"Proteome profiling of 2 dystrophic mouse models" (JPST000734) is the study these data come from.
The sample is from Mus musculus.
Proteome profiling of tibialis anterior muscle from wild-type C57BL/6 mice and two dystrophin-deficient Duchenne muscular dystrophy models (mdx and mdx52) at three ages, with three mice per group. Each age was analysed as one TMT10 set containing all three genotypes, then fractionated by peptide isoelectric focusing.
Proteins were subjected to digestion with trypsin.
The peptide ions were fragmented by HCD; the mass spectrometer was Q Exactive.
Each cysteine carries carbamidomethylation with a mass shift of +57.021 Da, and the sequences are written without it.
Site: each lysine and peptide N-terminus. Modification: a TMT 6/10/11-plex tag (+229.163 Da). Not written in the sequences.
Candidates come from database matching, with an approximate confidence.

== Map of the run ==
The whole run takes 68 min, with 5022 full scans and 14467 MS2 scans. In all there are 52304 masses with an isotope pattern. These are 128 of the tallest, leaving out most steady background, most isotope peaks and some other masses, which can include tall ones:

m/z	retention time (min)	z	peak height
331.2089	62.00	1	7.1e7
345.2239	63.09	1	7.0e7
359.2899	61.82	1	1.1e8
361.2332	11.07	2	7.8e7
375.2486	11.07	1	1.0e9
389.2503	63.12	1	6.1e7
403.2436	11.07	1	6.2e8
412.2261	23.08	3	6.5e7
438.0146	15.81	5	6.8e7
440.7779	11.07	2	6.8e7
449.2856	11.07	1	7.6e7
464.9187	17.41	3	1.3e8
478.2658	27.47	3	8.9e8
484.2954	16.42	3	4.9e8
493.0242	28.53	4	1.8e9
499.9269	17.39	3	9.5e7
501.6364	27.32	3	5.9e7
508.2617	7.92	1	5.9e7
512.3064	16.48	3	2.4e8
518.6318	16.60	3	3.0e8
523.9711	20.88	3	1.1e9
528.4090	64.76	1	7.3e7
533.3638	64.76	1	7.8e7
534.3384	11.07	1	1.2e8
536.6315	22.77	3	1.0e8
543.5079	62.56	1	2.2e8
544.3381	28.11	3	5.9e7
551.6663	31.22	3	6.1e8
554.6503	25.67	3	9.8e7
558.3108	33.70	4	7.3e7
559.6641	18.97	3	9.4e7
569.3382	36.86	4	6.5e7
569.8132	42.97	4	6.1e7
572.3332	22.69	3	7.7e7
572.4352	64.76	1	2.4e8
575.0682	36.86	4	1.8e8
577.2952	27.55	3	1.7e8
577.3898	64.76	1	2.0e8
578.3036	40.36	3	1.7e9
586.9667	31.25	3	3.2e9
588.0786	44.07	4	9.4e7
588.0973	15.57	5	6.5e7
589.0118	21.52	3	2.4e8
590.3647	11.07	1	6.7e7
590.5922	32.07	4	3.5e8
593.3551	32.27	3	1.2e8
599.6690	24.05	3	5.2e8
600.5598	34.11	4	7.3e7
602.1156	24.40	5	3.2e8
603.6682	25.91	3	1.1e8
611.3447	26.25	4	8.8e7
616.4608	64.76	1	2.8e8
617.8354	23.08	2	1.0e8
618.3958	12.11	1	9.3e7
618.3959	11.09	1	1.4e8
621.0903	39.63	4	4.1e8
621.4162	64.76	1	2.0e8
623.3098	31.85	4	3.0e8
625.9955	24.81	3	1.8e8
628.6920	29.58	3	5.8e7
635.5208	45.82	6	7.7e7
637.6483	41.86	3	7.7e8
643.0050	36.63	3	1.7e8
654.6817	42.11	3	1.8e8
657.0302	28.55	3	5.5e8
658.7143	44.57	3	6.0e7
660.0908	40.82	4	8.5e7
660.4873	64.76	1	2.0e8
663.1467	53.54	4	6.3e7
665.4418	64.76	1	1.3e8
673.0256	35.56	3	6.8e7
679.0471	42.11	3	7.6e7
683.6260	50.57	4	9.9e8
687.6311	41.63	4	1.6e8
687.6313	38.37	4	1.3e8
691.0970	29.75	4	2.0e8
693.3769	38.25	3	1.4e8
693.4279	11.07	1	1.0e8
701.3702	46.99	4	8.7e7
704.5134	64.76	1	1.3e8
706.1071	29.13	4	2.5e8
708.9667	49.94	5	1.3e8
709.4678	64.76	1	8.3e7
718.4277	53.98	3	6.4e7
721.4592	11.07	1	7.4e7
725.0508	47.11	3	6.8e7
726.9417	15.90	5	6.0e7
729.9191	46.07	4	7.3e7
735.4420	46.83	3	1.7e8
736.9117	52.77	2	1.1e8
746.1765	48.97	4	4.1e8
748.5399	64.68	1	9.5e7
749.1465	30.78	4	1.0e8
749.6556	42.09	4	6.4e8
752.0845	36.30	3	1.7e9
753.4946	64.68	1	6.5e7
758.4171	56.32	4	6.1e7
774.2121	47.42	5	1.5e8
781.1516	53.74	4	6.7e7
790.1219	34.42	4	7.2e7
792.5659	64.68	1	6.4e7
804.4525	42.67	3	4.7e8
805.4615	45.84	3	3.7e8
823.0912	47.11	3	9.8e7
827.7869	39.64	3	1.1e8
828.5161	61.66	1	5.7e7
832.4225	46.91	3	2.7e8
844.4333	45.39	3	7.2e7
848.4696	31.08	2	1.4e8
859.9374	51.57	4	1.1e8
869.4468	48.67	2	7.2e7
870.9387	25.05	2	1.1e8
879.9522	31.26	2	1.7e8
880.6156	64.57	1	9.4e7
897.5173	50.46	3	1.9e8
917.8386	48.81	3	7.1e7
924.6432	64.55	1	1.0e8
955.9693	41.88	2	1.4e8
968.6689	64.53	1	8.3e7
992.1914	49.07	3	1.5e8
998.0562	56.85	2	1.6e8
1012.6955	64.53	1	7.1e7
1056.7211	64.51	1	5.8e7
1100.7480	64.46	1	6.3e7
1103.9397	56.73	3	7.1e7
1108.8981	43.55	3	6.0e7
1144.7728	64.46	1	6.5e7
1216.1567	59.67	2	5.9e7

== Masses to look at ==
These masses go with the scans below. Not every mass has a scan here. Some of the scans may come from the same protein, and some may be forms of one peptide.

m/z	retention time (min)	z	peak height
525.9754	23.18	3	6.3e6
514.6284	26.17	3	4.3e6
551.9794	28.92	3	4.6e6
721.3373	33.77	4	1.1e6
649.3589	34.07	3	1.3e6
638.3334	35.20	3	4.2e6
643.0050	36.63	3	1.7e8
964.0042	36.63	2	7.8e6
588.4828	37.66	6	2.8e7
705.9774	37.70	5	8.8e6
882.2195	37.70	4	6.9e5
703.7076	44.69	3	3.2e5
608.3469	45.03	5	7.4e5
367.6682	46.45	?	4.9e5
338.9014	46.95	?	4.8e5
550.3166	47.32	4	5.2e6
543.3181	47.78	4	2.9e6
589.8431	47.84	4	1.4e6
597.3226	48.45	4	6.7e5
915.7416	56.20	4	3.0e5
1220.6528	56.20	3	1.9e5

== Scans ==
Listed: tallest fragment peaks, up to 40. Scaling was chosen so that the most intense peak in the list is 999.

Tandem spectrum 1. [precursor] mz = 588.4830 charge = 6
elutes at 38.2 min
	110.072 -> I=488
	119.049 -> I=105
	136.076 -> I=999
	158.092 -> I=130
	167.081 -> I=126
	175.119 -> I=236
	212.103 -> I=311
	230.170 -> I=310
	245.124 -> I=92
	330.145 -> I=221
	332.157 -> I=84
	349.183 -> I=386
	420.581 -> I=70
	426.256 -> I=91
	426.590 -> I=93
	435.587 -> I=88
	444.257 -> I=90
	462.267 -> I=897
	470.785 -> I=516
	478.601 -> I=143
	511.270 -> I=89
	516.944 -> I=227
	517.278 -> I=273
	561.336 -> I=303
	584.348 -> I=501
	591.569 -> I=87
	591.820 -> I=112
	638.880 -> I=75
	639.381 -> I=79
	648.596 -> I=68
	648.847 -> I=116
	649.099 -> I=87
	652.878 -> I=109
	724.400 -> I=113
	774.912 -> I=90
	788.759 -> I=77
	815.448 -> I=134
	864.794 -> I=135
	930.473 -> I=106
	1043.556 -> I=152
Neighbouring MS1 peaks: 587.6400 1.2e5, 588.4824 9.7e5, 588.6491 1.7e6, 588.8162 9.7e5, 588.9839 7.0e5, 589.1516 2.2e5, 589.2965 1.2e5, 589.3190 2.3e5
Suggested sequence: HKTDLNHEN[Deamidated]LKGGDDLDPNYVLSSR, 0.75; HKTDLNHENLKGGDDLDPN[Deamidated]YVLSSR, 0.10; another sequence or form, 0.15
The doubt is over which residue is modified.
Ion assignments, assuming the first: 175.12 -> y1 | 349.18 -> y3 | 462.27 -> y4 | 561.34 -> y5 | 724.40 -> y6 | 470.79 -> b4++ | 584.35 -> b6++ | 652.88 -> b7++ | 435.59 -> b7+++ | 478.60 -> b8+++ | 774.91 -> b9++ | 516.94 -> b9+++ | 158.09 -> y1-NH3 | 245.12 -> y2-NH3 | 332.16 -> y3-NH3 | 444.26 -> y4-H2O | 212.10 -> int. PN | 110.07 -> imm(H) | 136.08 -> imm(Y) | 230.17 -> cleaved tag | 517.28 -> b9+++ isotope

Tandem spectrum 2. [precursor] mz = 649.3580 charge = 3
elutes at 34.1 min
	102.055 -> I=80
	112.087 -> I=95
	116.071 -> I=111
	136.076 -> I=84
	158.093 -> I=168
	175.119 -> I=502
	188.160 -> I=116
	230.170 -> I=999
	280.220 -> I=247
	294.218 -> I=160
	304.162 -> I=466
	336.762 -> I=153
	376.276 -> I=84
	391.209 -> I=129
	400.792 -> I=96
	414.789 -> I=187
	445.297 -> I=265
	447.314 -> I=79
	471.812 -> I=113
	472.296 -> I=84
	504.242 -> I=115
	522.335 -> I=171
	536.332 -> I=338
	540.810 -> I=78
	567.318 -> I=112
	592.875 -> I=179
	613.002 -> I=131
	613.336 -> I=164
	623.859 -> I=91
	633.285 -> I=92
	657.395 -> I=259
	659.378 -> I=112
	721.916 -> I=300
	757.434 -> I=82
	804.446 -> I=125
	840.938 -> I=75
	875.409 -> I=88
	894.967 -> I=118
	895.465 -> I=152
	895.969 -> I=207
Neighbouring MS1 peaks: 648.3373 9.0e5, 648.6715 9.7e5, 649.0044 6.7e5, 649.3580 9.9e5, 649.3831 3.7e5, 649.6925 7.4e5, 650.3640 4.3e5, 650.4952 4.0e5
Suggested sequence: KIRQSVSEFAER plus a calcium ion in place of two protons (+37.947 Da), site not determined, 0.25; another sequence or form, 0.75
Ion assignments: 175.12 -> y1 | 304.16 -> y2 | 294.22 -> b1++ | 158.09 -> y1-NH3 | 102.06 -> imm(E) | 112.09 -> imm(R-NH3) | 230.17 -> cleaved tag

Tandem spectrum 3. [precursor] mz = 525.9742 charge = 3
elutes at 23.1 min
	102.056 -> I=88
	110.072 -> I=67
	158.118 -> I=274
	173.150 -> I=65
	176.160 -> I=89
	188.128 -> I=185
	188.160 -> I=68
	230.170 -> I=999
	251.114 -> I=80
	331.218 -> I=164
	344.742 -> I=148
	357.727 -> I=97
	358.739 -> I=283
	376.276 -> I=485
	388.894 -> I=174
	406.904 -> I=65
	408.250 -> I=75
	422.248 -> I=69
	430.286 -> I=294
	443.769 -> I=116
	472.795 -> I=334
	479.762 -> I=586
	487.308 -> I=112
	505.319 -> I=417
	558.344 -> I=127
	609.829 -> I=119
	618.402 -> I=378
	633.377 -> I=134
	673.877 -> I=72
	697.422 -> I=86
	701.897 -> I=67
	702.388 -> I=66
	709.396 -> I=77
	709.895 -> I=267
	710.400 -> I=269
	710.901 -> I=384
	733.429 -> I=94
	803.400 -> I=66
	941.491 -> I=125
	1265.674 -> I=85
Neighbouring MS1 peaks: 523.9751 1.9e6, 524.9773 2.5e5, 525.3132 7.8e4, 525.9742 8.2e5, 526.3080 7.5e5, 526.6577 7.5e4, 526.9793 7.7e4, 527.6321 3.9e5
Suggested sequence: TVQREDIEK, 0.99
Ion assignments: 376.28 -> y1 | 505.32 -> y2 | 618.40 -> y3 | 733.43 -> y4 | 331.22 -> b1 | 430.29 -> b2 | 558.34 -> b3 | 357.73 -> b4++ | 422.25 -> b5++ | 479.76 -> b6++ | 487.31 -> y2-H2O | 697.42 -> b4-NH3 | 941.49 -> b6-NH3 | 102.06 -> imm(E) | 230.17 -> cleaved tag

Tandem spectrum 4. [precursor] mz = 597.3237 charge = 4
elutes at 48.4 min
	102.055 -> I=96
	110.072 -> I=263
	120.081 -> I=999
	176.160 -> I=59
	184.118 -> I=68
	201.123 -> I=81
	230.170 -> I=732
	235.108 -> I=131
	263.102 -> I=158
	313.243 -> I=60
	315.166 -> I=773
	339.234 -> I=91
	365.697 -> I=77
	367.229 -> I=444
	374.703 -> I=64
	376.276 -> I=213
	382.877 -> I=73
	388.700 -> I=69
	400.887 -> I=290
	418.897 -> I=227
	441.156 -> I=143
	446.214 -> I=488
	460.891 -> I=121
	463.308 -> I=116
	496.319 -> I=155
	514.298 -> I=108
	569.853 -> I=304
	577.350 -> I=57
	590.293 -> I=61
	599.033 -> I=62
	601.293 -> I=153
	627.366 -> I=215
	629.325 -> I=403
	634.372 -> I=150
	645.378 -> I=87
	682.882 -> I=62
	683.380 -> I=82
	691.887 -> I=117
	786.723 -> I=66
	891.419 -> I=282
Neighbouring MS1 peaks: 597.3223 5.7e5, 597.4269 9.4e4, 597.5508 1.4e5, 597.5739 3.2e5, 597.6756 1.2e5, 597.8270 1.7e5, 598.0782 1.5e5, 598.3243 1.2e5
Suggested sequence: HFDFDLEDFKGNSK, 0.99
Ion assignments: 376.28 -> y1 | 463.31 -> y2 | 577.35 -> y3 | 634.37 -> y4 | 496.32 -> y5++ | 569.85 -> y6++ | 627.37 -> y7++ | 691.89 -> y8++ | 367.23 -> b1 | 184.12 -> b1++ | 514.30 -> b2 | 629.33 -> b3 | 315.17 -> b3++ | 388.70 -> b4++ | 891.42 -> b5 | 446.21 -> b5++ | 682.88 -> y8-H2O++ | 683.38 -> y8-NH3++ | 339.23 -> a1 | 235.11 -> int. FD-CO | 263.10 -> int. FD | 102.06 -> imm(E) | 110.07 -> imm(H) | 120.08 -> imm(F) | 230.17 -> cleaved tag

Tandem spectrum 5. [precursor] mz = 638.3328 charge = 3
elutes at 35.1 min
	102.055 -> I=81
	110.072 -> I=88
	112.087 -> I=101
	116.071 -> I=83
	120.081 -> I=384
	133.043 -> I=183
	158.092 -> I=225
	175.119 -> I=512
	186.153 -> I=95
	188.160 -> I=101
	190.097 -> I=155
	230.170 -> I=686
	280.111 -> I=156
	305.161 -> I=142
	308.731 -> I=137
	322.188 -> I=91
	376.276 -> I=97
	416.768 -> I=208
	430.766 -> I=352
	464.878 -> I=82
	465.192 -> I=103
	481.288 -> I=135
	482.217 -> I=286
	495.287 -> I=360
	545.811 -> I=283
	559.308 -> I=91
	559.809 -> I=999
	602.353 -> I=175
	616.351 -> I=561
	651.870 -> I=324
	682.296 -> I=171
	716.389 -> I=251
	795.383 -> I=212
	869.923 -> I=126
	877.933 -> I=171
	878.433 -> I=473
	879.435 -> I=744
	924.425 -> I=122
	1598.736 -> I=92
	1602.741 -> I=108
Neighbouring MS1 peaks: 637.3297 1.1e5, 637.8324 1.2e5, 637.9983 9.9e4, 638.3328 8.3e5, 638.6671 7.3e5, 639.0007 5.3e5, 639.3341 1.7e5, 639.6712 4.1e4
Suggested sequence: GKSEEELAECFR, 0.99
Ion assignments: 175.12 -> y1 | 322.19 -> y2 | 482.22 -> y3 | 682.30 -> y5 | 795.38 -> y6 | 924.43 -> y7 | 430.77 -> b4++ | 495.29 -> b5++ | 559.81 -> b6++ | 616.35 -> b7++ | 651.87 -> b8++ | 716.39 -> b9++ | 158.09 -> y1-NH3 | 305.16 -> y2-NH3 | 465.19 -> y3-NH3 | 102.06 -> imm(E) | 112.09 -> imm(R-NH3) | 120.08 -> imm(F) | 133.04 -> imm(C(cam)) | 230.17 -> cleaved tag

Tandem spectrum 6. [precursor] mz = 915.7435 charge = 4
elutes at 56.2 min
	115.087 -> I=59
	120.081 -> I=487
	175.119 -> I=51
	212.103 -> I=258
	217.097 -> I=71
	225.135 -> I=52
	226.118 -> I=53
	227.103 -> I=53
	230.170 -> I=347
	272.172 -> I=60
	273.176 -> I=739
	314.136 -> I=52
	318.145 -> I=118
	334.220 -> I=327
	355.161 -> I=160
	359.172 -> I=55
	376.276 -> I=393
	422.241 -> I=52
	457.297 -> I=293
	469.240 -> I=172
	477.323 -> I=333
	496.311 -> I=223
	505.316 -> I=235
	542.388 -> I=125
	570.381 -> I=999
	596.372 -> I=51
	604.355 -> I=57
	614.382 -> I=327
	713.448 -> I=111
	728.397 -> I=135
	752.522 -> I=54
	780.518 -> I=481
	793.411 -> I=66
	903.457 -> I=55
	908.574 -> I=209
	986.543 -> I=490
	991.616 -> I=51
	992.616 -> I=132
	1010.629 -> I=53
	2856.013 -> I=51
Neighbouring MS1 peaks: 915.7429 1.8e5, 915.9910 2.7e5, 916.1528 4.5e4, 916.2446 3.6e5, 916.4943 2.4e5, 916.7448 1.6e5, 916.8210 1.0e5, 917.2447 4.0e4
Suggested sequence: INLPIQTFSALN[Deamidated]FRETSPEQRGSEVHTK as its M+1 isotope, 0.60; INLPIQTFSALNFRETSPEQ[Deamidated]RGSEVHTK as its M+1 isotope, 0.15; INLPIQTFSALNFRETSPEQRGSEVHTK as its M+2 isotope, 0.10
The 1 Da shift has two readings: isotope or deamidation.
Ion assignments, assuming the first: 376.28 -> y1 | 477.32 -> y2 | 614.38 -> y3 | 713.45 -> y4 | 986.54 -> y7 | 457.30 -> b2 | 570.38 -> b3 | 780.52 -> b5 | 908.57 -> b6 | 596.37 -> y3-H2O | 991.62 -> b7-H2O | 542.39 -> a3 | 752.52 -> a5 | 227.10 -> int. PE | 314.14 -> int. SPE | 355.16 -> int. PEQ | 120.08 -> imm(F) | 230.17 -> cleaved tag | 992.62 -> b7-H2O isotope

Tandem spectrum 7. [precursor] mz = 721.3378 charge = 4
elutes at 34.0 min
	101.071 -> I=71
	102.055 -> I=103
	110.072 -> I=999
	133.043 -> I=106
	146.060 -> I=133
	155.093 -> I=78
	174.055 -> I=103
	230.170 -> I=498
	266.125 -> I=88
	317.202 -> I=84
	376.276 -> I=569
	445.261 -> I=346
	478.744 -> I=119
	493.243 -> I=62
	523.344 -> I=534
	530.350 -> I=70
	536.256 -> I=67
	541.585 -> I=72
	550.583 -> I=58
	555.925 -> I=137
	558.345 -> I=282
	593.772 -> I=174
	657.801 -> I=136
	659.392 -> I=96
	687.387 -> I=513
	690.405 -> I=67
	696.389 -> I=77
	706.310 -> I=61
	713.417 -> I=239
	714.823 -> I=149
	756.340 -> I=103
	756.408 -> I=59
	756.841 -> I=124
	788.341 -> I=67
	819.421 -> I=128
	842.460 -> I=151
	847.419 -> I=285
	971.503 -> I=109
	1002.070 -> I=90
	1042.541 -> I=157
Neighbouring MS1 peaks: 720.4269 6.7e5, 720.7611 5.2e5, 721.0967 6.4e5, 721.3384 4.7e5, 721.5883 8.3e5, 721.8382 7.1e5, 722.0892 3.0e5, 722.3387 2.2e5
Suggested sequence: SQLECHSDQNM[Oxidation]HQAEEW[Trp->Kynurenin]FK, 0.90
Ion assignments: 376.28 -> y1 | 523.34 -> y2 | 713.42 -> y3 | 842.46 -> y4 | 971.50 -> y5 | 1042.54 -> y6 | 317.20 -> b1 | 445.26 -> b2 | 558.35 -> b3 | 687.39 -> b4 | 847.42 -> b5 | 536.26 -> b7++ | 593.77 -> b8++ | 657.80 -> b9++ | 714.82 -> b10++ | 788.34 -> b11++ | 696.39 -> y3-NH3 | 706.31 -> b10-NH3++ | 530.35 -> a3 | 659.39 -> a4 | 819.42 -> a5 | 266.13 -> int. HQ | 101.07 -> imm(Q) | 102.06 -> imm(E) | 110.07 -> imm(H) | 133.04 -> imm(C(cam)) | 230.17 -> cleaved tag

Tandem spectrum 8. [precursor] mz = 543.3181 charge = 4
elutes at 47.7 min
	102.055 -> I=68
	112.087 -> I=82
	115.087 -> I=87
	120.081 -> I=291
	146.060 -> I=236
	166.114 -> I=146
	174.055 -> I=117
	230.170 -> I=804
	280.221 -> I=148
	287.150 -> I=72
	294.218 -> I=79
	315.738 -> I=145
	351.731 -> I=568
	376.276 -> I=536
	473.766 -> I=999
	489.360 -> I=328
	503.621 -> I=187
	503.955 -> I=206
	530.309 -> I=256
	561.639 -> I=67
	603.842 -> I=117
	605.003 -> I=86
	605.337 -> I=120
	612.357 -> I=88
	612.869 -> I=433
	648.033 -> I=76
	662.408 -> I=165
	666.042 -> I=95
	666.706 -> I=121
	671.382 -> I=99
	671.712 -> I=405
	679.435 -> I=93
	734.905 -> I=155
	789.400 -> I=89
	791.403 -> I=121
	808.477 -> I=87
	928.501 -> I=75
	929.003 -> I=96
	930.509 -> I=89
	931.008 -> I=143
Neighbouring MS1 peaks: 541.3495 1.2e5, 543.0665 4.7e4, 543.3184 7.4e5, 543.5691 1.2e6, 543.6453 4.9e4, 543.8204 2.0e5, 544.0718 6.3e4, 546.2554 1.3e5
Suggested sequence: KDEDLFREW[Trp->Kynurenin]LK, 0.90
Ion assignments: 376.28 -> y1 | 489.36 -> y2 | 679.44 -> y3 | 808.48 -> y4 | 612.87 -> y7++ | 734.91 -> y9++ | 294.22 -> b1++ | 351.73 -> b2++ | 473.77 -> b4++ | 530.31 -> b5++ | 603.84 -> b6++ | 662.41 -> y3-NH3 | 102.06 -> imm(E) | 112.09 -> imm(R-NH3) | 120.08 -> imm(F) | 230.17 -> cleaved tag

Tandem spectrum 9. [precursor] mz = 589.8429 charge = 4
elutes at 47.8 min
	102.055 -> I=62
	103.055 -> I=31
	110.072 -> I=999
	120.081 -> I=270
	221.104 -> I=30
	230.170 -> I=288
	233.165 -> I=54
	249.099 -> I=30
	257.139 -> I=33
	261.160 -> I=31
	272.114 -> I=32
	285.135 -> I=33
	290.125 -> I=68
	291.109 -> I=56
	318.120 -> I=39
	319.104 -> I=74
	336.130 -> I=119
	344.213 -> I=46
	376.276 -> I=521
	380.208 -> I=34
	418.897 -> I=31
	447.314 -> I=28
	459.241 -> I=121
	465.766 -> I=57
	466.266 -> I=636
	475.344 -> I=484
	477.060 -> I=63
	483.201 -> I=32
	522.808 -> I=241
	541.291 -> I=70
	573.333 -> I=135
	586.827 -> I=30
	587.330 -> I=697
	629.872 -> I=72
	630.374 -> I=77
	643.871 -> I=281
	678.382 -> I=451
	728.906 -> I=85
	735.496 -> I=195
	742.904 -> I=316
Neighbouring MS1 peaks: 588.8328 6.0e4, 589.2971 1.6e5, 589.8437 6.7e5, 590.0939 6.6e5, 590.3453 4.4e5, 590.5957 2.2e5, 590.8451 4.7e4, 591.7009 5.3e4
Suggested sequence: NDKDIELS[Dehydrated]EHFLVK, 0.75; NDKDIELSE[Dehydrated]HFLVK, 0.15
The doubt is over which residue is modified.
Ion assignments, assuming the first: 376.28 -> y1 | 475.34 -> y2 | 735.50 -> y4 | 344.21 -> b1 | 459.24 -> b2 | 466.27 -> b4++ | 522.81 -> b5++ | 587.33 -> b6++ | 643.87 -> b7++ | 678.38 -> b8++ | 742.90 -> b9++ | 541.29 -> b10+++ | 233.17 -> int. FL-CO | 257.14 -> int. HF-CO | 261.16 -> int. FL | 285.14 -> int. HF | 318.12 -> int. S[Dehydrated]EH-H2O | 336.13 -> int. S[Dehydrated]EH | 483.20 -> int. S[Dehydrated]EHF | 102.06 -> imm(E) | 110.07 -> imm(H) | 120.08 -> imm(F) | 230.17 -> cleaved tag

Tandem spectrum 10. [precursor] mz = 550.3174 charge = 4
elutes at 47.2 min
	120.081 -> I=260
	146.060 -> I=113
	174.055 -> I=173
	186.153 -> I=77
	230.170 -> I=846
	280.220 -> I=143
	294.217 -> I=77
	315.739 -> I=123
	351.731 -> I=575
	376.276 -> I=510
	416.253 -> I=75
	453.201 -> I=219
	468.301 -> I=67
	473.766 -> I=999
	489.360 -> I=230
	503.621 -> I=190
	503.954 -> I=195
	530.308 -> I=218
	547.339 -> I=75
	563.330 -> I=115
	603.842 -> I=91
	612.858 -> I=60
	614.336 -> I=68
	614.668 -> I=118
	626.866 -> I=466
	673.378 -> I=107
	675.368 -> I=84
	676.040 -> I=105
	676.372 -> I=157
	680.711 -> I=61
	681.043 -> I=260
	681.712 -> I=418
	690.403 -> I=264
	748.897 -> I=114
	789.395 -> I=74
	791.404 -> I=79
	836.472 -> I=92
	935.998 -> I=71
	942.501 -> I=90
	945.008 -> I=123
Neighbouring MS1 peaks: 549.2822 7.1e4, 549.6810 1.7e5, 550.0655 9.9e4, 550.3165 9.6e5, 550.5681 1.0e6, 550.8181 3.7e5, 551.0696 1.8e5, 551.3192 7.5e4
Relative to scan 8, this peptide measures about 28.00 Da heavier. Shared peaks include scan 8's b1++, b2++, b4++, b5++, b6++, y1 and y2. Moved by the same mass, divided by the ion's charge: scan 8's y4 to 836.47, y7++ to 626.87, y9++ to 748.90.
Suggested sequence: KDEDLFREW[Dioxidation]LK, 0.90
Ion assignments: 376.28 -> y1 | 489.36 -> y2 | 836.47 -> y4 | 626.87 -> y7++ | 748.90 -> y9++ | 294.22 -> b1++ | 351.73 -> b2++ | 416.25 -> b3++ | 473.77 -> b4++ | 530.31 -> b5++ | 603.84 -> b6++ | 690.40 -> y3-NH3 | 675.37 -> y8-H2O++ | 673.38 -> b7-NH3++ | 120.08 -> imm(F) | 230.17 -> cleaved tag

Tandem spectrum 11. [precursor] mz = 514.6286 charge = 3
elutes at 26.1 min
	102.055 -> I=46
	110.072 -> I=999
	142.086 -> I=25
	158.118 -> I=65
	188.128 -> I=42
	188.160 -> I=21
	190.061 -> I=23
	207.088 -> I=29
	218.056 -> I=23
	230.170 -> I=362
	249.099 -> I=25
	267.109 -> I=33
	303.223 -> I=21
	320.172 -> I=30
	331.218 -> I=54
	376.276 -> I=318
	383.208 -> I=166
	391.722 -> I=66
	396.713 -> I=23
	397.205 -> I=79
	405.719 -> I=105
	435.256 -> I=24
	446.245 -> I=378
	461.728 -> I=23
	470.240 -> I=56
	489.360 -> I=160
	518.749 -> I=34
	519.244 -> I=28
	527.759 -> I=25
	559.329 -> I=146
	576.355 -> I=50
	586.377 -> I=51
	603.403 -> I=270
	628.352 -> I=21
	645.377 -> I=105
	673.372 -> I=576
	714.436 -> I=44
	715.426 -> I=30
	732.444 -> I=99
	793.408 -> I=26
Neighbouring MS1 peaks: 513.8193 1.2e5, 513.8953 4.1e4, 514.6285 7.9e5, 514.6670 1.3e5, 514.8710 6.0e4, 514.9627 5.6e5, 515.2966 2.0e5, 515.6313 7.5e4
Suggested sequence: TDLNHENLK, 0.99
Ion assignments: 376.28 -> y1 | 489.36 -> y2 | 603.40 -> y3 | 732.44 -> y4 | 435.26 -> y5++ | 331.22 -> b1 | 446.25 -> b2 | 559.33 -> b3 | 673.37 -> b4 | 405.72 -> b5++ | 470.24 -> b6++ | 586.38 -> y3-NH3 | 714.44 -> y4-H2O | 715.43 -> y4-NH3 | 793.41 -> b5-NH3 | 396.71 -> b5-H2O++ | 397.21 -> b5-NH3++ | 461.73 -> b6-NH3++ | 518.75 -> b7-NH3++ | 303.22 -> a1 | 645.38 -> a4 | 249.10 -> int. HE-H2O | 267.11 -> int. HE | 102.06 -> imm(E) | 110.07 -> imm(H) | 230.17 -> cleaved tag

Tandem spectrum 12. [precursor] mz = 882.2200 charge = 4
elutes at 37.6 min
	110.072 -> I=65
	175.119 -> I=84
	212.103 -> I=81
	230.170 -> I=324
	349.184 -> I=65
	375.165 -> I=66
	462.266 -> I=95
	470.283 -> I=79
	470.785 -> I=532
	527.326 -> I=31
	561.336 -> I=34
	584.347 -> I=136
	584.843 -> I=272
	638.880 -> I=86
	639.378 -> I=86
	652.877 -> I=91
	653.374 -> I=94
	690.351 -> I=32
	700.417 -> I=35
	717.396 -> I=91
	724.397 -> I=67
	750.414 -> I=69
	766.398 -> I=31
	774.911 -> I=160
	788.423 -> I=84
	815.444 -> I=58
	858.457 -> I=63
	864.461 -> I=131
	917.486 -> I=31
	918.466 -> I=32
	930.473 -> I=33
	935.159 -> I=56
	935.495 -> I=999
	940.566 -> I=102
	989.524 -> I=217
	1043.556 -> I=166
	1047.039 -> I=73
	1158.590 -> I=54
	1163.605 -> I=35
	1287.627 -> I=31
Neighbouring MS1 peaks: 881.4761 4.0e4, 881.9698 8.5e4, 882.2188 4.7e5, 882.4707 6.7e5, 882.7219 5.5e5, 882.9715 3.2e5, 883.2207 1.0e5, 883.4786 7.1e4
Suggested sequence: HKTDLNHEN[Deamidated]LKGGDDLDPNYVLSSR, 0.99
Ion assignments: 175.12 -> y1 | 349.18 -> y3 | 462.27 -> y4 | 561.34 -> y5 | 724.40 -> y6 | 935.50 -> y8 | 1163.61 -> y10 | 989.52 -> y16++ | 1047.04 -> y17++ | 940.57 -> b4 | 470.79 -> b4++ | 527.33 -> b5++ | 584.35 -> b6++ | 652.88 -> b7++ | 717.40 -> b8++ | 774.91 -> b9++ | 788.42 -> b15+++ | 864.46 -> b17+++ | 917.49 -> y8-H2O | 918.47 -> y8-NH3 | 766.40 -> b9-NH3++ | 212.10 -> int. PN | 375.17 -> int. PNY | 110.07 -> imm(H) | 230.17 -> cleaved tag | 653.37 -> b7++ isotope

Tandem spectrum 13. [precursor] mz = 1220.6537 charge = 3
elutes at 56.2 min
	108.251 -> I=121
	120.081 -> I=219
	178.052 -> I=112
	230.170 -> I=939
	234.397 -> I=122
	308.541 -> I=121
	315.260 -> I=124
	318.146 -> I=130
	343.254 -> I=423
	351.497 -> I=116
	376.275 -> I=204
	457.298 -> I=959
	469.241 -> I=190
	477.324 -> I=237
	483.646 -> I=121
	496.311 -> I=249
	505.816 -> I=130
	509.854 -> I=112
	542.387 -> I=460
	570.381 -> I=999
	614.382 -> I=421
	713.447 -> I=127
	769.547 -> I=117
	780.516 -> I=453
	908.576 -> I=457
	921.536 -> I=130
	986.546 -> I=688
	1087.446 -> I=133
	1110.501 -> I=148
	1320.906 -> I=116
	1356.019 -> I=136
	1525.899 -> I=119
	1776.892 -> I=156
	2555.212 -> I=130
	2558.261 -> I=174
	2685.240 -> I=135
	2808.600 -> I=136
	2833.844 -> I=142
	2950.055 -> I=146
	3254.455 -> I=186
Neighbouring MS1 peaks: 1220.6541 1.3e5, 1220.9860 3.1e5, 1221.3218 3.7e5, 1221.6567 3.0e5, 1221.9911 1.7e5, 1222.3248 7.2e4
Suggested sequence: INLPIQTFSALN[Deamidated]FRETSPEQRGSEVHTK as its M+1 isotope, 0.45; INLPIQTFSALNFRETSPEQ[Deamidated]RGSEVHTK as its M+1 isotope, 0.25; INLPIQTFSALNFRETSPEQRGSEVHTK as its M+2 isotope, 0.20
The 1 Da shift has two readings: isotope or deamidation.
Ion assignments, assuming the first: 376.28 -> y1 | 477.32 -> y2 | 614.38 -> y3 | 713.45 -> y4 | 986.55 -> y7 | 343.25 -> b1 | 457.30 -> b2 | 570.38 -> b3 | 780.52 -> b5 | 908.58 -> b6 | 315.26 -> a1 | 542.39 -> a3 | 120.08 -> imm(F) | 230.17 -> cleaved tag

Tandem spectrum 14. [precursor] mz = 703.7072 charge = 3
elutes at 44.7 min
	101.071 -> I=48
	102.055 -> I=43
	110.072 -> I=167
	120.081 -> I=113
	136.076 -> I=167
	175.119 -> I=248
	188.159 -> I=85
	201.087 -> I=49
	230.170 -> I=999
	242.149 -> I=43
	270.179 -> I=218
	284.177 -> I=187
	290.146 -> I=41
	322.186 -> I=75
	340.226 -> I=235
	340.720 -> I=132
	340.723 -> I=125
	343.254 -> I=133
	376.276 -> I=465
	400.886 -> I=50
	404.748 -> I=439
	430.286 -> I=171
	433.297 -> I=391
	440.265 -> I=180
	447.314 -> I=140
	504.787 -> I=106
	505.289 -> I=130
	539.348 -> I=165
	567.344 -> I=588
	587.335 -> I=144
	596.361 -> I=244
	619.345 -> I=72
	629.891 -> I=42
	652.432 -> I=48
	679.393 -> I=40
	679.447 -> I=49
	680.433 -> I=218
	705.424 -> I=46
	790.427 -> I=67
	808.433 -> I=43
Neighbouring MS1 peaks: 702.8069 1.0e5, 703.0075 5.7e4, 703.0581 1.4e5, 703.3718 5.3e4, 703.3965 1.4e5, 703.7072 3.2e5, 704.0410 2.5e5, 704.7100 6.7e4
Suggested sequence: LSHLQAELDEM[Oxidation]YGK as its M+1 isotope, 0.99
Ion assignments: 376.28 -> y1 | 433.30 -> y2 | 596.36 -> y3 | 343.25 -> b1 | 430.29 -> b2 | 567.34 -> b3 | 284.18 -> b3++ | 680.43 -> b4 | 340.72 -> b4++ | 404.75 -> b5++ | 440.27 -> b6++ | 504.79 -> b7++ | 679.39 -> y4-CH4SO | 539.35 -> a3 | 652.43 -> a4 | 201.09 -> int. AE | 242.15 -> int. LQ | 101.07 -> imm(Q) | 102.06 -> imm(E) | 110.07 -> imm(H) | 136.08 -> imm(Y) | 230.17 -> cleaved tag | 505.29 -> b7++ isotope

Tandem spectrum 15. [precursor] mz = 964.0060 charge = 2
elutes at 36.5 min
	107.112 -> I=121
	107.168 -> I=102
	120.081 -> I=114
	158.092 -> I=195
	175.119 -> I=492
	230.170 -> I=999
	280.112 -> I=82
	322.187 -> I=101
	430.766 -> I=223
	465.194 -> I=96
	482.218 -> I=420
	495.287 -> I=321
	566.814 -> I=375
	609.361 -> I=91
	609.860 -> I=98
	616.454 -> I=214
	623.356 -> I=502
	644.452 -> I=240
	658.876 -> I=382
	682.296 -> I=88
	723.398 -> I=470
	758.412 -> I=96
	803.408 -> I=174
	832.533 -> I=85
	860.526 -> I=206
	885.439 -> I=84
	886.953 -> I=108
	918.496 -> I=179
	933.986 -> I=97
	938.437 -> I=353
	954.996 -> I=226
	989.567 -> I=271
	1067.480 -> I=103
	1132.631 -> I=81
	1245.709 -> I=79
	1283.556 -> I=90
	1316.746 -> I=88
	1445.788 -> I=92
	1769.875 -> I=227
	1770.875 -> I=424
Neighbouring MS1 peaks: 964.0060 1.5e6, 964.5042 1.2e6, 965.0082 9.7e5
Relative to scan 5, the neutral mass is about 14.02 Da heavier. Recurring here: that scan's y1, y2, y3 and y5. Moved by the same mass, divided by the ion's charge: scan 5's b6++ to 566.81, b7++ to 623.36, b8++ to 658.88, b9++ to 723.40, y7 to 938.44.
Suggested sequence: GKSEEE[Methyl]LAECFR, 0.90
Ion assignments: 175.12 -> y1 | 322.19 -> y2 | 482.22 -> y3 | 682.30 -> y5 | 938.44 -> y7 | 1067.48 -> y8 | 1283.56 -> y10 | 644.45 -> b2 | 860.53 -> b4 | 989.57 -> b5 | 1132.63 -> b6 | 566.81 -> b6++ | 1245.71 -> b7 | 623.36 -> b7++ | 1316.75 -> b8 | 658.88 -> b8++ | 1445.79 -> b9 | 723.40 -> b9++ | 803.41 -> b10++ | 158.09 -> y1-NH3 | 465.19 -> y3-NH3 | 616.45 -> a2 | 832.53 -> a4 | 955.00 -> p-H2O++ | 120.08 -> imm(F) | 230.17 -> cleaved tag

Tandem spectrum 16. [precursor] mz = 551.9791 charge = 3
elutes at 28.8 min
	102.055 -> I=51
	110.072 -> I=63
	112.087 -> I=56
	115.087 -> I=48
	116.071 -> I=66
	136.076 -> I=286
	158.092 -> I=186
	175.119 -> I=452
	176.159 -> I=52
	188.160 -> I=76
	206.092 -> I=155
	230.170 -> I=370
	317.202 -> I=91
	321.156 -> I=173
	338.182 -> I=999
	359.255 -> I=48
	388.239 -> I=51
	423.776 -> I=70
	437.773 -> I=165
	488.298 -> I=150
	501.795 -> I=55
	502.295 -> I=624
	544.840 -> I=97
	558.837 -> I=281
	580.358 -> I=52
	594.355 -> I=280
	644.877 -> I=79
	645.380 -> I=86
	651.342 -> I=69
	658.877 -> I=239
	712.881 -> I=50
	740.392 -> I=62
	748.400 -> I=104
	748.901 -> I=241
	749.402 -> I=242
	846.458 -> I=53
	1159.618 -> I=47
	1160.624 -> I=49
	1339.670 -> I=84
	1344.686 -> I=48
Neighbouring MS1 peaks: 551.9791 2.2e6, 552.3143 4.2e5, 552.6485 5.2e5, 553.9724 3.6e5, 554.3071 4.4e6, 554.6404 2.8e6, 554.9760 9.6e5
Suggested sequence: SAKEEIAEYR, 0.99
Ion assignments: 175.12 -> y1 | 338.18 -> y2 | 651.34 -> y5 | 317.20 -> b1 | 388.24 -> b2 | 437.77 -> b4++ | 502.30 -> b5++ | 558.84 -> b6++ | 594.36 -> b7++ | 658.88 -> b8++ | 158.09 -> y1-NH3 | 321.16 -> y2-NH3 | 102.06 -> imm(E) | 112.09 -> imm(R-NH3) | 136.08 -> imm(Y) | 230.17 -> cleaved tag

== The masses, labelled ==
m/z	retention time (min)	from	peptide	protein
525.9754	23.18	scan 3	TVQREDIEK	Xirp2
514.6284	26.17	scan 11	TDLNHENLK	Ckm
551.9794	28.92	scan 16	SAKEEIAEYR	Nefm
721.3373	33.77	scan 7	SQLECHSDQNM[Oxidation]HQAEEW[Trp->Kynurenin]FK	Nefm
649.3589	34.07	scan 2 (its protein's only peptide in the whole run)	KIRQSVSEFAER plus a calcium ion in place of two protons (+37.947 Da), site not determined (only a guess)	Syne1, if the peptide is right (rests on one peptide)
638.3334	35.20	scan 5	GKSEEELAECFR	Tnnc2
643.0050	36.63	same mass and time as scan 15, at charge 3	GKSEEE[Methyl]LAECFR	Tnnc2
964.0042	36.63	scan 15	GKSEEE[Methyl]LAECFR	Tnnc2
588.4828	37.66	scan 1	HKTDLNHEN[Deamidated]LKGGDDLDPNYVLSSR (site uncertain)	Ckm
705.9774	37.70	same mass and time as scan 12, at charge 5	HKTDLNHEN[Deamidated]LKGGDDLDPNYVLSSR	Ckm
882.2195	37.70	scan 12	HKTDLNHEN[Deamidated]LKGGDDLDPNYVLSSR	Ckm
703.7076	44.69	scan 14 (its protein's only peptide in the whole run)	LSHLQAELDEM[Oxidation]YGK as its M+1 isotope	Akap9 (rests on one peptide)
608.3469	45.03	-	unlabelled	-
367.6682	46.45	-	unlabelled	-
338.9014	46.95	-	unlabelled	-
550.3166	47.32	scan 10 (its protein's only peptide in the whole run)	KDEDLFREW[Dioxidation]LK	Banf1 (rests on one peptide)
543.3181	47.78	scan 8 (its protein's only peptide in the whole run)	KDEDLFREW[Trp->Kynurenin]LK	Banf1 (rests on one peptide)
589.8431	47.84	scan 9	NDKDIELS[Dehydrated]EHFLVK (site uncertain)	Myom2
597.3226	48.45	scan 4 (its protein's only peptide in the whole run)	HFDFDLEDFKGNSK	Nipbl (rests on one peptide)
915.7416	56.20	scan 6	INLPIQTFSALN[Deamidated]FRETSPEQRGSEVHTK as its M+1 isotope (uncertain)	Des
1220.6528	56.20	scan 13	INLPIQTFSALN[Deamidated]FRETSPEQRGSEVHTK as its M+1 isotope (uncertain)	Des

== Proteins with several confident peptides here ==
- Scans 1, 11 and 12: 2 peptides of Creatine kinase M-type (Ckm, P07310). These scans cover residues 106-130 of its 381 residues.
- Scans 7 and 16: 2 peptides of Neurofilament medium polypeptide (Nefm, P08553). These scans cover residues 273-291 and 310-319 of its 848 residues.